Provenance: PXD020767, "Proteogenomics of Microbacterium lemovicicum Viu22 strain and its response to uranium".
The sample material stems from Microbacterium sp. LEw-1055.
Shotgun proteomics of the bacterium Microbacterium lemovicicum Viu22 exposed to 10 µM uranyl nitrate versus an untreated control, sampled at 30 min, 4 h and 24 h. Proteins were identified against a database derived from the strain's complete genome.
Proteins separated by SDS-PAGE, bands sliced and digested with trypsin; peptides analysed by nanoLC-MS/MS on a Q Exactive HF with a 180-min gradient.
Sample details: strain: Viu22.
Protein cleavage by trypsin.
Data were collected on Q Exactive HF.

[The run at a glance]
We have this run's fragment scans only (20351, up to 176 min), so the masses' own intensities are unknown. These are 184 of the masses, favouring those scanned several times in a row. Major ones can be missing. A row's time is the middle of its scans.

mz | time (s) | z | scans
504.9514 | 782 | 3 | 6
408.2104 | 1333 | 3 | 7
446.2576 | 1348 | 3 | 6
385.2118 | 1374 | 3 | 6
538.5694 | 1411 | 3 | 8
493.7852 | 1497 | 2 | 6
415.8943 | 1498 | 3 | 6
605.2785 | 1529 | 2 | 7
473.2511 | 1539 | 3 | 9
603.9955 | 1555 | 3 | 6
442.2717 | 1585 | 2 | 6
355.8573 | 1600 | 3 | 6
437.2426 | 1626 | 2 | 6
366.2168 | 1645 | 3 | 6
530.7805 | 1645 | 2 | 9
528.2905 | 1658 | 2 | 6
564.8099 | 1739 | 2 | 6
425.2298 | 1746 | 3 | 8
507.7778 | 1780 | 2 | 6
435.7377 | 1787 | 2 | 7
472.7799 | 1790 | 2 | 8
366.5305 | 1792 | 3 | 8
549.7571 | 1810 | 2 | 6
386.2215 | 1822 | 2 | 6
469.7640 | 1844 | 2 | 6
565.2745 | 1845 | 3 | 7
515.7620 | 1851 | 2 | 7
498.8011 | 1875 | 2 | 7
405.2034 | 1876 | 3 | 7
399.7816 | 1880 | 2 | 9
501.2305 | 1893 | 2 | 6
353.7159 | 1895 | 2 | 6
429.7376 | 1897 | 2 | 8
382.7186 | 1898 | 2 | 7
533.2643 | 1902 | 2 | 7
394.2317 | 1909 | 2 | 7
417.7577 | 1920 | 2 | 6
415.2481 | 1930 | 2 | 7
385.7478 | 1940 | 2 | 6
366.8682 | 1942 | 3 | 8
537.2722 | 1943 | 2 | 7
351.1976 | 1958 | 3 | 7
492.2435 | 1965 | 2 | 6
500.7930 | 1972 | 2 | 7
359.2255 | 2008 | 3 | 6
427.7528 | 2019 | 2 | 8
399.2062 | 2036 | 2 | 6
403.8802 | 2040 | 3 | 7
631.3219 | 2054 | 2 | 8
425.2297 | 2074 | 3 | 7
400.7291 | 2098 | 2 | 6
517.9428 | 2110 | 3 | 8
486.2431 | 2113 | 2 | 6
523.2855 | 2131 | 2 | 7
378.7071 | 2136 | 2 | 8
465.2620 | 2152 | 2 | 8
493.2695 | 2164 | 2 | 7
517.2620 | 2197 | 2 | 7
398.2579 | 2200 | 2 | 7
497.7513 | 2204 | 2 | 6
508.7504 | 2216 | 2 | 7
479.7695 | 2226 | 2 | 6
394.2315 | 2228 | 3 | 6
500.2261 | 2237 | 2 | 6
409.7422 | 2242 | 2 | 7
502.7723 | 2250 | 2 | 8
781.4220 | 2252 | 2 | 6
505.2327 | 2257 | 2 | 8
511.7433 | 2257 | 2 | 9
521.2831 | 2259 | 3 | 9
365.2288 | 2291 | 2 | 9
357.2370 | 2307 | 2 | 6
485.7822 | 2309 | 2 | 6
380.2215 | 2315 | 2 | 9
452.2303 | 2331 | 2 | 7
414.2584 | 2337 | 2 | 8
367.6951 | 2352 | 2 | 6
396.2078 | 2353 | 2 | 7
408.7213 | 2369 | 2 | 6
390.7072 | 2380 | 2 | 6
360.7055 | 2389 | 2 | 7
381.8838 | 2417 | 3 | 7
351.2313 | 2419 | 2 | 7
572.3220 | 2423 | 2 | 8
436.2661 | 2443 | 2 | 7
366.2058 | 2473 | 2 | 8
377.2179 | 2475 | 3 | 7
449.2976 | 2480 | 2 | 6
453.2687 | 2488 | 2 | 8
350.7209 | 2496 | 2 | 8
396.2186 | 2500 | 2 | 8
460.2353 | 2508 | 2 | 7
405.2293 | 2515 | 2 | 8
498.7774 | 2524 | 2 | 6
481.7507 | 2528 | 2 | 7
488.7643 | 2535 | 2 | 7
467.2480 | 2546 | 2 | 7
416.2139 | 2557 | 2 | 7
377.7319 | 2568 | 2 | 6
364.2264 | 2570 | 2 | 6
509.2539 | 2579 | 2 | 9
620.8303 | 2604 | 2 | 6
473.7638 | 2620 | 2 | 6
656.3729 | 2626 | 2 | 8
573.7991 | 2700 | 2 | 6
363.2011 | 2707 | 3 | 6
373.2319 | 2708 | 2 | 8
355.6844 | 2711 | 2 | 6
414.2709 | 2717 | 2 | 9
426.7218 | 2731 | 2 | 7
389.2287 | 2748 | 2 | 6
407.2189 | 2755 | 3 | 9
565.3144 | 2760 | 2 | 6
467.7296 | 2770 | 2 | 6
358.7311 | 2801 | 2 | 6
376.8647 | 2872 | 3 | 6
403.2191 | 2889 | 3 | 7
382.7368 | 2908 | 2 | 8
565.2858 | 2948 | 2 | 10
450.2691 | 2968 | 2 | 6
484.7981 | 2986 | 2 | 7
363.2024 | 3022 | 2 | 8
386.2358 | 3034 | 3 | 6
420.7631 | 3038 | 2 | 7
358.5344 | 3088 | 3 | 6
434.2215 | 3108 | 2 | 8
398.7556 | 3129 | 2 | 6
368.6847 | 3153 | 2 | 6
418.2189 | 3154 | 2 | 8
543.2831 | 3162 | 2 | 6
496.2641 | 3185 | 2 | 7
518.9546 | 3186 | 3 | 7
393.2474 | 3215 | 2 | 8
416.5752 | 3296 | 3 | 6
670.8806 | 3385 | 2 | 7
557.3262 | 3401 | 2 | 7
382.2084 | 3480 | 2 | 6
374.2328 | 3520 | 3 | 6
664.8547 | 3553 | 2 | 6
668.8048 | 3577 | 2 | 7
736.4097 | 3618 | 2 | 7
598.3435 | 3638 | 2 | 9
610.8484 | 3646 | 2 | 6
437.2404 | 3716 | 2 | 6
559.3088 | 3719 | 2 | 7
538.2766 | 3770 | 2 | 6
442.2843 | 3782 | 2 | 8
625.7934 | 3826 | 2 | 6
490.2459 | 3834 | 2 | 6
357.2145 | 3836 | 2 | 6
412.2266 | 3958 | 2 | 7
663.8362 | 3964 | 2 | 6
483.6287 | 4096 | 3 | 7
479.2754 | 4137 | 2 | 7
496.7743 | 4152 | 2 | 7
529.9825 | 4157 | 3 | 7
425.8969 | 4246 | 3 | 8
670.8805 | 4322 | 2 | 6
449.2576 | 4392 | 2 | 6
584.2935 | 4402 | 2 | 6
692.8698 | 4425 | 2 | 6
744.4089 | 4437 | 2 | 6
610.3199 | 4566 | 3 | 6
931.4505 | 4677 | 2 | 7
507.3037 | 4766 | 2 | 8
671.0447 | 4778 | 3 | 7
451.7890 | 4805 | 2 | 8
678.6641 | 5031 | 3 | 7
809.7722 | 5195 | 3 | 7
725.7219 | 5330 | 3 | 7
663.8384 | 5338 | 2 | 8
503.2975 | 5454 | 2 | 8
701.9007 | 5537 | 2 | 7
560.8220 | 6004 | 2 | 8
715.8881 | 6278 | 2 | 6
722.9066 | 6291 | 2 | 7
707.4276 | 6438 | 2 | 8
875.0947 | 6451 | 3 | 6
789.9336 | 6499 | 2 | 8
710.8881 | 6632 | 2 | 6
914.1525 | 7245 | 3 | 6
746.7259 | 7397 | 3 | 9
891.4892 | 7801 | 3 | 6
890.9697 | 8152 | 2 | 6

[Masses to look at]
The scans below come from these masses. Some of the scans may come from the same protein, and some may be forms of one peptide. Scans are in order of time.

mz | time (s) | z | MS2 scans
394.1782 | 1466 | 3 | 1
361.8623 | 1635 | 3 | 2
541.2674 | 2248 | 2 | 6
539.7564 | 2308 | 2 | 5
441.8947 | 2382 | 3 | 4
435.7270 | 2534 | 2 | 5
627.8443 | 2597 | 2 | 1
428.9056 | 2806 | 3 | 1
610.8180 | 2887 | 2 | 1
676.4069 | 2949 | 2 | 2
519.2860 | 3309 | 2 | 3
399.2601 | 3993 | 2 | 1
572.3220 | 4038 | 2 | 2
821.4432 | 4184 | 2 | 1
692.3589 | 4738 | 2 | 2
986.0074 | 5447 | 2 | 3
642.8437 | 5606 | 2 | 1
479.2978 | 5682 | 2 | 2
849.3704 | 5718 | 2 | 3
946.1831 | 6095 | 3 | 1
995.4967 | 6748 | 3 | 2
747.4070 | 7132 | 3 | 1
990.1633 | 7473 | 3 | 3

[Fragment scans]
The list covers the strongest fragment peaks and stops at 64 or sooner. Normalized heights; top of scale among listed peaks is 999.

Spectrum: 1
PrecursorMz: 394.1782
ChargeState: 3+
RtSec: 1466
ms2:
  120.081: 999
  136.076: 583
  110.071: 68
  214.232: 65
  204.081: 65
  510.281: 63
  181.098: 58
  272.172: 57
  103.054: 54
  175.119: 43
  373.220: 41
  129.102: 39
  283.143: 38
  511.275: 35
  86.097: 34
Plausible peptides: {"FYC(cam)AEHTPR": "99%"}
Fragment assignments:
  175.119 y1+ +R
  272.172 y2+ +P
  373.220 y3+ +T
  510.281 y4+ +H
  283.143 a2+
  110.071 imm H
  120.081 imm F
  136.076 imm Y

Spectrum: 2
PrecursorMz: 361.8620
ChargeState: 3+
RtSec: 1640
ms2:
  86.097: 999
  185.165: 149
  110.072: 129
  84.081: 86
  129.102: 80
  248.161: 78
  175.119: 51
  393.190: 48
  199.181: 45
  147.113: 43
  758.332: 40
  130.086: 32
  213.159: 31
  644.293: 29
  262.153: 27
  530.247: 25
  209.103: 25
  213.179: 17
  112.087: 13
Plausible peptides: {"IVINNHMSR": "95%"}
Fragment assignments:
  175.119 y1+ +R
  262.153 y2+ +S
  393.190 y3+ +M
  530.247 y4+ +H
  644.293 y5+ +N
  758.332 y6+ +N
  213.159 b2+ +IV
  185.165 a2+
  86.097 imm L/I
  110.072 imm H
  112.087 imm R-NH3

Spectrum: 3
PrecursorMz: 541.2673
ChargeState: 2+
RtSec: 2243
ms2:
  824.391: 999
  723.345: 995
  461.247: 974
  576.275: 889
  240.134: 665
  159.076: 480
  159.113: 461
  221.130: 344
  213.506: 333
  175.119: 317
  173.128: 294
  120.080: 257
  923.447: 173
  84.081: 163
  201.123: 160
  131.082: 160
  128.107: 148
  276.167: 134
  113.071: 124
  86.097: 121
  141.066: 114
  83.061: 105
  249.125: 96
Plausible peptides: {"ASVTFDNATR": "99%"}
Fragment assignments:
  175.119 y1+ +R
  276.167 y2+ +T
  461.247 y4+ +NA
  576.275 y5+ +D
  723.345 y6+ +F
  824.391 y7+ +T
  159.076 b2+ +AS
  141.066 b2-H2O+
  240.134 b3-H2O+
  131.082 a2+
  173.128 VT-CO internal
  201.123 VT internal
  221.130 TF-CO internal
  249.125 TF internal
  120.080 imm F

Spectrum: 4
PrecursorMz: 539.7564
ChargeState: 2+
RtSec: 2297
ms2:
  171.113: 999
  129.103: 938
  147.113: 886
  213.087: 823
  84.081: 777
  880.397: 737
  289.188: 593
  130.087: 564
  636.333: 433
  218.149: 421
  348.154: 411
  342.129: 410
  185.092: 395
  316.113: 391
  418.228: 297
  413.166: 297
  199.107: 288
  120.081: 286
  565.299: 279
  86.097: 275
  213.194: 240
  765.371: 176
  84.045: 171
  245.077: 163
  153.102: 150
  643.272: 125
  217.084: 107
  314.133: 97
Plausible peptides: {"TPDEAFEAAK": "99%"}
Fragment assignments:
  147.113 y1+ +K
  218.149 y2+ +A
  289.188 y3+ +A
  418.228 y4+ +E
  565.299 y5+ +F
  636.333 y6+ +A
  765.371 y7+ +E
  880.397 y8+ +D
  199.107 b2+ +TP
  314.133 b3+ +D
  129.103 y1-H2O+
  130.087 y1-NH3+
  643.272 b6-H2O+
  171.113 a2+
  185.092 PD-CO internal
  213.087 PD internal
  245.077 DE internal
  316.113 DEA internal
  342.129 PDE internal
  348.154 EAF internal
  413.166 PDEA internal
  84.045 imm E-H2O
  84.081 imm K-NH3
  120.081 imm F

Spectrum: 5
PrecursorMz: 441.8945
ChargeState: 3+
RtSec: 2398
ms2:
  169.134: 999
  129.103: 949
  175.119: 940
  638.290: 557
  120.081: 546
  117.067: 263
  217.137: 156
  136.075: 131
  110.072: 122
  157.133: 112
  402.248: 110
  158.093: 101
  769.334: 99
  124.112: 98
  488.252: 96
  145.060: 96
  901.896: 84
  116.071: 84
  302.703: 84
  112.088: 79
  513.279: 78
Plausible peptides: not identified

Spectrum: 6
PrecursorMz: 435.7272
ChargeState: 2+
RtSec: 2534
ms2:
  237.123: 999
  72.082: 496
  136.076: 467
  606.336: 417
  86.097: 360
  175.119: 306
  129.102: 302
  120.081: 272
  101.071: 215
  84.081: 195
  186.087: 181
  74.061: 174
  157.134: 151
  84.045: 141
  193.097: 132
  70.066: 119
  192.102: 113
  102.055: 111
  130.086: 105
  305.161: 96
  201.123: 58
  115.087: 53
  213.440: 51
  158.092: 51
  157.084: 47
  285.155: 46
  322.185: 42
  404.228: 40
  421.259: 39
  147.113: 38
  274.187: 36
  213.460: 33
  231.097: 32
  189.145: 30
Plausible peptides: {"TYGQVFR": "95%"}
Fragment assignments:
  175.119 y1+ +R
  322.185 y2+ +F
  421.259 y3+ +V
  606.336 y5+ +GQ
  158.092 y1-NH3+
  305.161 y2-NH3+
  404.228 y3-NH3+
  74.061 a1+
  237.123 a2+
  186.087 GQ internal
  285.155 GQV internal
  72.082 imm V
  84.045 imm Q-NH3
  101.071 imm Q
  120.081 imm F
  136.076 imm Y

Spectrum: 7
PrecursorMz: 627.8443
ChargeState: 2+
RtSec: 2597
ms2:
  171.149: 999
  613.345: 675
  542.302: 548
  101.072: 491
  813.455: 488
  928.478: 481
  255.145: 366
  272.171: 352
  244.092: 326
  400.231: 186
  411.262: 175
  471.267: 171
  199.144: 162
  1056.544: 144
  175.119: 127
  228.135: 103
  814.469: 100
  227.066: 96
Plausible peptides: {"VVQDSLAAAGAPR": "99%"}
Fragment assignments:
  175.119 y1+ +R
  272.171 y2+ +P
  400.231 y4+ +GA
  471.267 y5+ +A
  542.302 y6+ +A
  613.345 y7+ +A
  813.455 y9+ +SL
  928.478 y10+ +D
  1056.544 y11+ +Q
  199.144 b2+ +VV
  255.145 y2-NH3+
  171.149 a2+
  228.135 VQ internal
  244.092 QD internal
  101.072 imm Q

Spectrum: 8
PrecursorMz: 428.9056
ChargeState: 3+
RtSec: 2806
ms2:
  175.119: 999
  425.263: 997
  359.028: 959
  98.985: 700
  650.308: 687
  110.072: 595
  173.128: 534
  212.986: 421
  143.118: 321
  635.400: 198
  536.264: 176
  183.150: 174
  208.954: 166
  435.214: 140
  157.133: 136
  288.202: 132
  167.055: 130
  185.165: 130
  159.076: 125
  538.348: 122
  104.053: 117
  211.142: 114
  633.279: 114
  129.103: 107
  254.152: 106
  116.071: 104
Plausible peptides: {"RFMTNPIHIR": "99%"}
Fragment assignments:
  175.119 y1+ +R
  288.202 y2+ +I
  425.263 y3+ +H
  538.348 y4+ +I
  635.400 y5+ +P
  435.214 b3+ +RFM
  536.264 b4+ +T
  650.308 b5+ +N
  633.279 b5-NH3+
  183.150 PI-CO internal
  211.142 PI internal
  104.053 imm M
  110.072 imm H

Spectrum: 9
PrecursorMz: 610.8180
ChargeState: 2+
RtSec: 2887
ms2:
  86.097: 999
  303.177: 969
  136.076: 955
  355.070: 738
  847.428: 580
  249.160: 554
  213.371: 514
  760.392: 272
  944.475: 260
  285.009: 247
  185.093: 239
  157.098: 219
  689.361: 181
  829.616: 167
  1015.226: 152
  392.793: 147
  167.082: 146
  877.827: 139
Plausible peptides: {"IYPSAGTLDQR": "99%"}
Fragment assignments:
  303.177 y2+ +QR
  689.361 y6+
  760.392 y7+ +A
  847.428 y8+ +S
  944.475 y9+ +P
  249.160 a2+
  157.098 PS-CO internal
  167.082 PS-H2O internal
  185.093 PS internal
  86.097 imm L/I
  136.076 imm Y

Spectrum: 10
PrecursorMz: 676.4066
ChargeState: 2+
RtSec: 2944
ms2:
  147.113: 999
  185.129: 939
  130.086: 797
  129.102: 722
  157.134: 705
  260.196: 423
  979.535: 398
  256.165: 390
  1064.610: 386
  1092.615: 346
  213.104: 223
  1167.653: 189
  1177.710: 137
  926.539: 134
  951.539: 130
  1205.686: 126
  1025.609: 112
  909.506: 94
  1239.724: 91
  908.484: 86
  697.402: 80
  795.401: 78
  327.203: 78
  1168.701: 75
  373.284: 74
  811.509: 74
Plausible peptides: {"LAAAVDRPNALIK": "99%"}
Fragment assignments:
  147.113 y1+ +K
  260.196 y2+ +I
  373.284 y3+ +L
  811.509 y7+
  926.539 y8+ +D
  1025.609 y9+ +V
  185.129 b2+ +LA
  256.165 b3+ +A
  327.203 b4+ +A
  697.402 b7+ +VDR
  908.484 b9+ +PN
  979.535 b10+ +A
  1092.615 b11+ +L
  1205.686 b12+ +I
  129.102 y1-H2O+
  130.086 y1-NH3+
  909.506 y8-NH3+
  157.134 a2+
  951.539 a10+
  1177.710 a12+

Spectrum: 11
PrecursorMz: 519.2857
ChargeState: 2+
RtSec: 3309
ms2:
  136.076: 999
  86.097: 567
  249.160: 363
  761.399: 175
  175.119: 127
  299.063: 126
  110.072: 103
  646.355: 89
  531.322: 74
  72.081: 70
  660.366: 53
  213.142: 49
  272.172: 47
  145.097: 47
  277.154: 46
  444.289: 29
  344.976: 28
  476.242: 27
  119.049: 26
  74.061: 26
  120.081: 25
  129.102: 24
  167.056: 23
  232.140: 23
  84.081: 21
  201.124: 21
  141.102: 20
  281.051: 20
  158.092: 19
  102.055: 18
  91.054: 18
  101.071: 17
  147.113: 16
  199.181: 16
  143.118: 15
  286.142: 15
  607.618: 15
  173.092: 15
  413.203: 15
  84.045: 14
Plausible peptides: {"LYTESLVGR": "99%"}
Fragment assignments:
  175.119 y1+ +R
  232.140 y2+ +G
  444.289 y4+ +LV
  531.322 y5+ +S
  660.366 y6+ +E
  277.154 b2+ +LY
  158.092 y1-NH3+
  249.160 a2+
  201.124 SL internal
  72.081 imm V
  74.061 imm T
  84.045 imm E-H2O
  86.097 imm L/I
  102.055 imm E
  136.076 imm Y

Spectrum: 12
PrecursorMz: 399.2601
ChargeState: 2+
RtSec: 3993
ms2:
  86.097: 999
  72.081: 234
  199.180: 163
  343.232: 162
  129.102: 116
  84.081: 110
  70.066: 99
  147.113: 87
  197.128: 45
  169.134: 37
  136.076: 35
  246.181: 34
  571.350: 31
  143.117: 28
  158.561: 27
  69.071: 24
Plausible peptides: {"LIDLPVK": "98%"}
Fragment assignments:
  147.113 y1+ +K
  246.181 y2+ +V
  343.232 y3+ +P
  571.350 y5+ +DL
  129.102 y1-H2O+
  199.180 a2+
  169.134 PV-CO internal
  197.128 PV internal
  70.066 imm P
  72.081 imm V
  84.081 imm K-NH3
  86.097 imm L/I

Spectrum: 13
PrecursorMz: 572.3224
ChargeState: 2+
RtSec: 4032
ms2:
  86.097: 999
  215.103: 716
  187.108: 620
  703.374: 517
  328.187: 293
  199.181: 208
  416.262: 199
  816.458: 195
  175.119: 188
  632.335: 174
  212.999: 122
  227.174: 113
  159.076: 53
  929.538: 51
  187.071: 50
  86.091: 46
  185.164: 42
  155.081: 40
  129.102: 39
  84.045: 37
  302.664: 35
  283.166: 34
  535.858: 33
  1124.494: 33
Plausible peptides: {"DVLIATDVAAR": "99%"}
Fragment assignments:
  175.119 y1+ +R
  416.262 y4+ +VAA
  632.335 y6+ +TD
  703.374 y7+ +A
  816.458 y8+ +I
  929.538 y9+ +L
  215.103 b2+ +DV
  328.187 b3+ +L
  187.108 a2+
  199.181 LI-CO internal
  227.174 LI internal
  86.097 imm L/I

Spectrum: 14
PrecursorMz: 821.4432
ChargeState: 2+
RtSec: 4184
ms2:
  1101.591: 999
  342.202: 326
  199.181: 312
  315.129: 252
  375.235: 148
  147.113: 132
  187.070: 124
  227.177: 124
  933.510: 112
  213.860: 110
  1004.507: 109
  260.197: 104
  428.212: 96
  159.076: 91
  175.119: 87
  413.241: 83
Plausible peptides: {"LLDAQPAIASTADVTR": "90%"}
Fragment assignments:
  175.119 y1+ +R
  375.235 y3+ +VT
  933.510 y9+
  1101.591 y11+ +PA
  227.177 b2+ +LL
  342.202 b3+ +D
  413.241 b4+ +A
  199.181 a2+
  159.076 AS internal
  187.070 DA internal
  315.129 DAQ internal
  428.212 LDAQ internal

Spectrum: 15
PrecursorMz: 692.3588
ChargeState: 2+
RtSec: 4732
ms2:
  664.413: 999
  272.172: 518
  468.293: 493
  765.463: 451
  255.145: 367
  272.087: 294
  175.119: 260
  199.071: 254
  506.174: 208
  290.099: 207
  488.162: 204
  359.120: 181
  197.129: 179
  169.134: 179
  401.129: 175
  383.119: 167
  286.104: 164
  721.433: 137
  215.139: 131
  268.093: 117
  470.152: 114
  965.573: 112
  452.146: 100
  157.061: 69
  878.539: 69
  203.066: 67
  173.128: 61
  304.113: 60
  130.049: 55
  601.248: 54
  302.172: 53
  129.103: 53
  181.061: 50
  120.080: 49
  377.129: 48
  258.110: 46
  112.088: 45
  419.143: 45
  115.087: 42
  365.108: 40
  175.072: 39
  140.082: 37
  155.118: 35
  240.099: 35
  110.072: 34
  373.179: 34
Plausible peptides: {"(ac)-SSSDSLTPVPVPR": "99%"}
Fragment assignments:
  175.119 y1+ +R
  272.172 y2+ +P
  468.293 y4+ +PV
  664.413 y6+ +PV
  765.463 y7+ +T
  878.539 y8+ +L
  965.573 y9+ +S
  130.049 b1+ +(ac)-S
  304.113 b3+ +SS
  419.143 b4+ +D
  506.174 b5+ +S
  255.145 y2-NH3+
  199.071 b2-H2O+
  286.104 b3-H2O+
  401.129 b4-H2O+
  488.162 b5-H2O+
  601.248 b6-H2O+
  157.061 SS-H2O internal
  169.134 PV-CO internal
  175.072 SS internal
  197.129 PV internal
  203.066 SD internal
  215.139 LT internal
  272.087 SSD-H2O internal
  290.099 SSD internal
  302.172 SLT internal
  377.129 SSDS internal
  112.088 imm R-NH3

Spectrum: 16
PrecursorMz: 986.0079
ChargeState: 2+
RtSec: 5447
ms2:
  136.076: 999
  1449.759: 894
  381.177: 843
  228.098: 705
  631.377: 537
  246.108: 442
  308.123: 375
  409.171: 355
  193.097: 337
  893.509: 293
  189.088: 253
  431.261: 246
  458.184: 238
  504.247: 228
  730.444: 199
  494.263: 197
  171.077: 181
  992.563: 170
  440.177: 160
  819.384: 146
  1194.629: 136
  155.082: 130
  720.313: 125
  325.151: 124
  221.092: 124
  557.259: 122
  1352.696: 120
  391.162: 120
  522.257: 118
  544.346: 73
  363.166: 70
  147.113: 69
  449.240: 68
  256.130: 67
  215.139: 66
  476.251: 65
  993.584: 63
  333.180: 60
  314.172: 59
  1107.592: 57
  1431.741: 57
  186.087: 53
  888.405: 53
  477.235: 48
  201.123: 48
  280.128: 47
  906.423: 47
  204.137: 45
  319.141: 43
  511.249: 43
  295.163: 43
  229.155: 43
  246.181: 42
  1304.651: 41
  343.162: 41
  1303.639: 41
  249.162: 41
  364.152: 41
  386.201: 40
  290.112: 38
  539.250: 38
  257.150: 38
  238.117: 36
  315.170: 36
Plausible peptides: {"TSGYLPGTSDVYVSLGQVK": "99%"}
Fragment assignments:
  147.113 y1+ +K
  246.181 y2+ +V
  431.261 y4+ +GQ
  544.346 y5+ +L
  631.377 y6+ +S
  730.444 y7+ +V
  893.509 y8+ +Y
  1107.592 y10+ +DV
  1194.629 y11+ +S
  1352.696 y13+ +GT
  1449.759 y14+ +P
  189.088 b2+ +TS
  246.108 b3+ +G
  409.171 b4+ +Y
  522.257 b5+ +L
  229.155 y2-NH3+
  1431.741 y14-H2O+
  171.077 b2-H2O+
  228.098 b3-H2O+
  391.162 b4-H2O+
  504.247 b5-H2O+
  381.177 a4+
  494.263 a5+
  155.082 PG internal
  186.087 GQ internal
  193.097 GY-CO internal
  201.123 SL internal
  221.092 GY internal
  238.117 PGT-H2O internal
  256.130 PGT internal
  290.112 SGY-H2O internal
  308.123 SGY internal
  343.162 PGTS internal
  386.201 SLGQ internal
  449.240 VYVS internal
  458.184 PGTSD internal
  477.235 DVYV internal
  557.259 PGTSDV internal
  136.076 imm Y

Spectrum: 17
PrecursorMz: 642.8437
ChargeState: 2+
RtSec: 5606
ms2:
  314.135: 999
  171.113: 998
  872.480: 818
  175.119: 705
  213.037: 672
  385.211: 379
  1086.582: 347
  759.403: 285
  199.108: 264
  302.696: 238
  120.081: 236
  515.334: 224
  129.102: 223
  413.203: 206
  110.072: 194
Plausible peptides: {"PTDVLDELAGVR": "99%"}
Fragment assignments:
  175.119 y1+ +R
  515.334 y5+
  759.403 y7+ +DE
  872.480 y8+ +L
  1086.582 y10+ +DV
  199.108 b2+ +PT
  314.135 b3+ +D
  413.203 b4+ +V
  171.113 a2+
  385.211 a4+

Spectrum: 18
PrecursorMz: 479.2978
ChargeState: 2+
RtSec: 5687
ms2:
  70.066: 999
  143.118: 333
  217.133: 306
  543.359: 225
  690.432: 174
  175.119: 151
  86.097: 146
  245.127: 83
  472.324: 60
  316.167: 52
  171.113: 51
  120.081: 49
Plausible peptides: {"GIPFALLAR": "99%"}
Fragment assignments:
  175.119 y1+ +R
  472.324 y4+ +LLA
  543.359 y5+ +A
  690.432 y6+ +F
  171.113 b2+ +GI
  143.118 a2+
  217.133 PF-CO internal
  245.127 PF internal
  316.167 PFA internal
  70.066 imm P
  86.097 imm L/I
  120.081 imm F

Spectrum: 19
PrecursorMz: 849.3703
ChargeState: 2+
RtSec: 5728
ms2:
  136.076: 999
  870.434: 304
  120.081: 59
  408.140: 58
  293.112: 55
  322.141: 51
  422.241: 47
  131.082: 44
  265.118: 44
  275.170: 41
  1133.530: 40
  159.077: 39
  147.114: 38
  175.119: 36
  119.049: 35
Plausible peptides: {"SAYEDFDPSTYFGAK": "90%"}
Fragment assignments:
  147.114 y1+ +K
  275.170 y3+ +GA
  422.241 y4+ +F
  870.434 y8+
  159.077 b2+ +SA
  322.141 b3+ +Y
  131.082 a2+
  265.118 TY internal
  293.112 YE internal
  408.140 YED internal
  120.081 imm F
  136.076 imm Y

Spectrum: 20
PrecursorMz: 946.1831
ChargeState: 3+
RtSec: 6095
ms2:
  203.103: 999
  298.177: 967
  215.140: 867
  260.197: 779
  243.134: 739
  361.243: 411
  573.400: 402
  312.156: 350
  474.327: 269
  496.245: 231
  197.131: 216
Plausible peptides: {"TTIESLDGPVELEVRPGVQAGDVLTIK": "60%"}
Fragment assignments:
  260.197 y2+ +IK
  361.243 y3+ +T
  474.327 y4+ +L
  573.400 y5+ +V
  203.103 b2+ +TT
  298.177 b3-H2O+
  215.140 TI internal
  243.134 IE internal

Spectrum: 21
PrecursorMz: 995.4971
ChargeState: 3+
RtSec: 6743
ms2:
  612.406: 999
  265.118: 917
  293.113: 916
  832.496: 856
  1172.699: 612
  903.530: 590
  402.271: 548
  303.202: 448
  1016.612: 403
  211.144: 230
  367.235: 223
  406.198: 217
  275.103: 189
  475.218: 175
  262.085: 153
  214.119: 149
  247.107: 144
Plausible peptides: {"EYISPTDQGFQDAM(ox)NVGVLAGYPIVGVK": "90%"}
Fragment assignments:
  303.202 y3+ +GVK
  402.271 y4+ +V
  612.406 y6+ +PI
  832.496 y8+ +GY
  903.530 y9+ +A
  1016.612 y10+ +L
  1172.699 y12+ +GV
  293.113 b2+ +EY
  406.198 b3+ +I
  275.103 b2-H2O+
  475.218 b4-H2O+
  265.118 a2+
  211.144 PI internal
  214.119 NV internal
  262.085 M(ox)N internal
  367.235 PIVG internal

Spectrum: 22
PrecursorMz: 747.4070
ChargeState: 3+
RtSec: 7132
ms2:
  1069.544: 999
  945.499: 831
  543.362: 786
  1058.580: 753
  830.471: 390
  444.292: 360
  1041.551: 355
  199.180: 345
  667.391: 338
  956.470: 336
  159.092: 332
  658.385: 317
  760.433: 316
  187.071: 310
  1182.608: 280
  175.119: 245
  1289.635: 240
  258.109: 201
Plausible peptides: {"AGEVQREWLIIDATDVVLGR": "99%"}
Fragment assignments:
  175.119 y1+ +R
  444.292 y4+ +VLG
  543.362 y5+ +V
  658.385 y6+ +D
  830.471 y8+ +AT
  945.499 y9+ +D
  1058.580 y10+ +I
  258.109 b3+ +AGE
  956.470 b8+
  1069.544 b9+ +L
  1182.608 b10+ +I
  1041.551 y10-NH3+
  187.071 GE internal
  159.092 imm W

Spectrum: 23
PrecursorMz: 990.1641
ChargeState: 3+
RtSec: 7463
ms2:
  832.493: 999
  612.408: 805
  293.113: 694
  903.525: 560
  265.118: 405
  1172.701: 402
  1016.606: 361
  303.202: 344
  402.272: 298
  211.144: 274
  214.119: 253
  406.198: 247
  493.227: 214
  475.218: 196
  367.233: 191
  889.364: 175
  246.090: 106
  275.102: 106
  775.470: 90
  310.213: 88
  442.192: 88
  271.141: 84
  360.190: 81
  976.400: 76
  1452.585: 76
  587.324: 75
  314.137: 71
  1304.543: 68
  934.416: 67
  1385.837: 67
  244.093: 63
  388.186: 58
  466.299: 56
Against scan 21, this peptide measures about 16.00 Da lighter. The peaks in common include that scan's b3+, y3+, y4+, y6+, y8+, y9+, y10+ and y12+.
Plausible peptides: {"EYISPTDQGFQDAMNVGVLAGYPIVGVK": "90%"}
Fragment assignments:
  303.202 y3+ +GVK
  402.272 y4+ +V
  612.408 y6+ +PI
  775.470 y7+ +Y
  832.493 y8+ +G
  903.525 y9+ +A
  1016.606 y10+ +L
  1172.701 y12+ +GV
  293.113 b2+ +EY
  406.198 b3+ +I
  493.227 b4+ +S
  934.416 b8+
  275.102 b2-H2O+
  388.186 b3-H2O+
  475.218 b4-H2O+
  265.118 a2+
  211.144 PI internal
  214.119 NV internal
  244.093 DQ internal
  246.090 MN internal
  271.141 NVG internal
  310.213 PIV internal
  314.137 PTD internal
  367.233 PIVG internal
  442.192 PTDQ internal
  466.299 PIVGV internal

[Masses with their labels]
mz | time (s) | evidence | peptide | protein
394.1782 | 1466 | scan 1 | FYC(cam)AEHTPR | -
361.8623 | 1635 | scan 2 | IVINNHMSR | a variant or close relative of Multifunctional oxoglutarate decarboxylase/oxoglutarate dehydrogenase thiamine pyrophosphate-binding subunit/dihydrolipoyllysine-residue succinyltransferase subunit (A0AAD3ZZE2)
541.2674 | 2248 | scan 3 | ASVTFDNATR | a variant or close relative of ugpC
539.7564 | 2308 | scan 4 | TPDEAFEAAK | -
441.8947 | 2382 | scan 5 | no label | -
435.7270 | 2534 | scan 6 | TYGQVFR | Multifunctional oxoglutarate decarboxylase/oxoglutarate dehydrogenase thiamine pyrophosphate-binding subunit/dihydrolipoyllysine-residue succinyltransferase subunit (A0AAD3ZZE2)
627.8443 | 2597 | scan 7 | VVQDSLAAAGAPR | -
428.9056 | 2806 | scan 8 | RFMTNPIHIR | a variant or close relative of RNA helicase (A0A147EZJ6)
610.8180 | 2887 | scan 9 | IYPSAGTLDQR | -
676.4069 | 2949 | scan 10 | LAAAVDRPNALIK | -
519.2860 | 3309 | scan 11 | LYTESLVGR | Multifunctional oxoglutarate decarboxylase/oxoglutarate dehydrogenase thiamine pyrophosphate-binding subunit/dihydrolipoyllysine-residue succinyltransferase subunit (A0AAD3ZZE2)
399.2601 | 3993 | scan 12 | LIDLPVK | -
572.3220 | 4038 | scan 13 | DVLIATDVAAR | RNA helicase (A0A147EZJ6)
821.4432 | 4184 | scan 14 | LLDAQPAIASTADVTR | -
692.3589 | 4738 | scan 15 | (ac)-SSSDSLTPVPVPR | -
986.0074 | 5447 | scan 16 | TSGYLPGTSDVYVSLGQVK | -
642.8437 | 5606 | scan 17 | PTDVLDELAGVR | -
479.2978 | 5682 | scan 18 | GIPFALLAR | -
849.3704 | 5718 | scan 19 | SAYEDFDPSTYFGAK | -
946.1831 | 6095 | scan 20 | TTIESLDGPVELEVRPGVQAGDVLTIK (uncertain) | -
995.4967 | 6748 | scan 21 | EYISPTDQGFQDAM(ox)NVGVLAGYPIVGVK | -
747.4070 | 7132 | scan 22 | AGEVQREWLIIDATDVVLGR | -
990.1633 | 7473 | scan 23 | EYISPTDQGFQDAMNVGVLAGYPIVGVK | -

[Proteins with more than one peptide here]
- Scans 2, 6 and 11: 3 peptides of Multifunctional oxoglutarate decarboxylase/oxoglutarate dehydrogenase thiamine pyrophosphate-binding subunit/dihydrolipoyllysine-residue succinyltransferase subunit (F6W70_06085, A0AAD3ZZE2, Microbacterium maritypicum) or of its close relatives.
- Scans 8 and 13: 2 peptides of RNA helicase (NS220_04030, A0A147EZJ6, Microbacterium testaceum) or of its close relatives.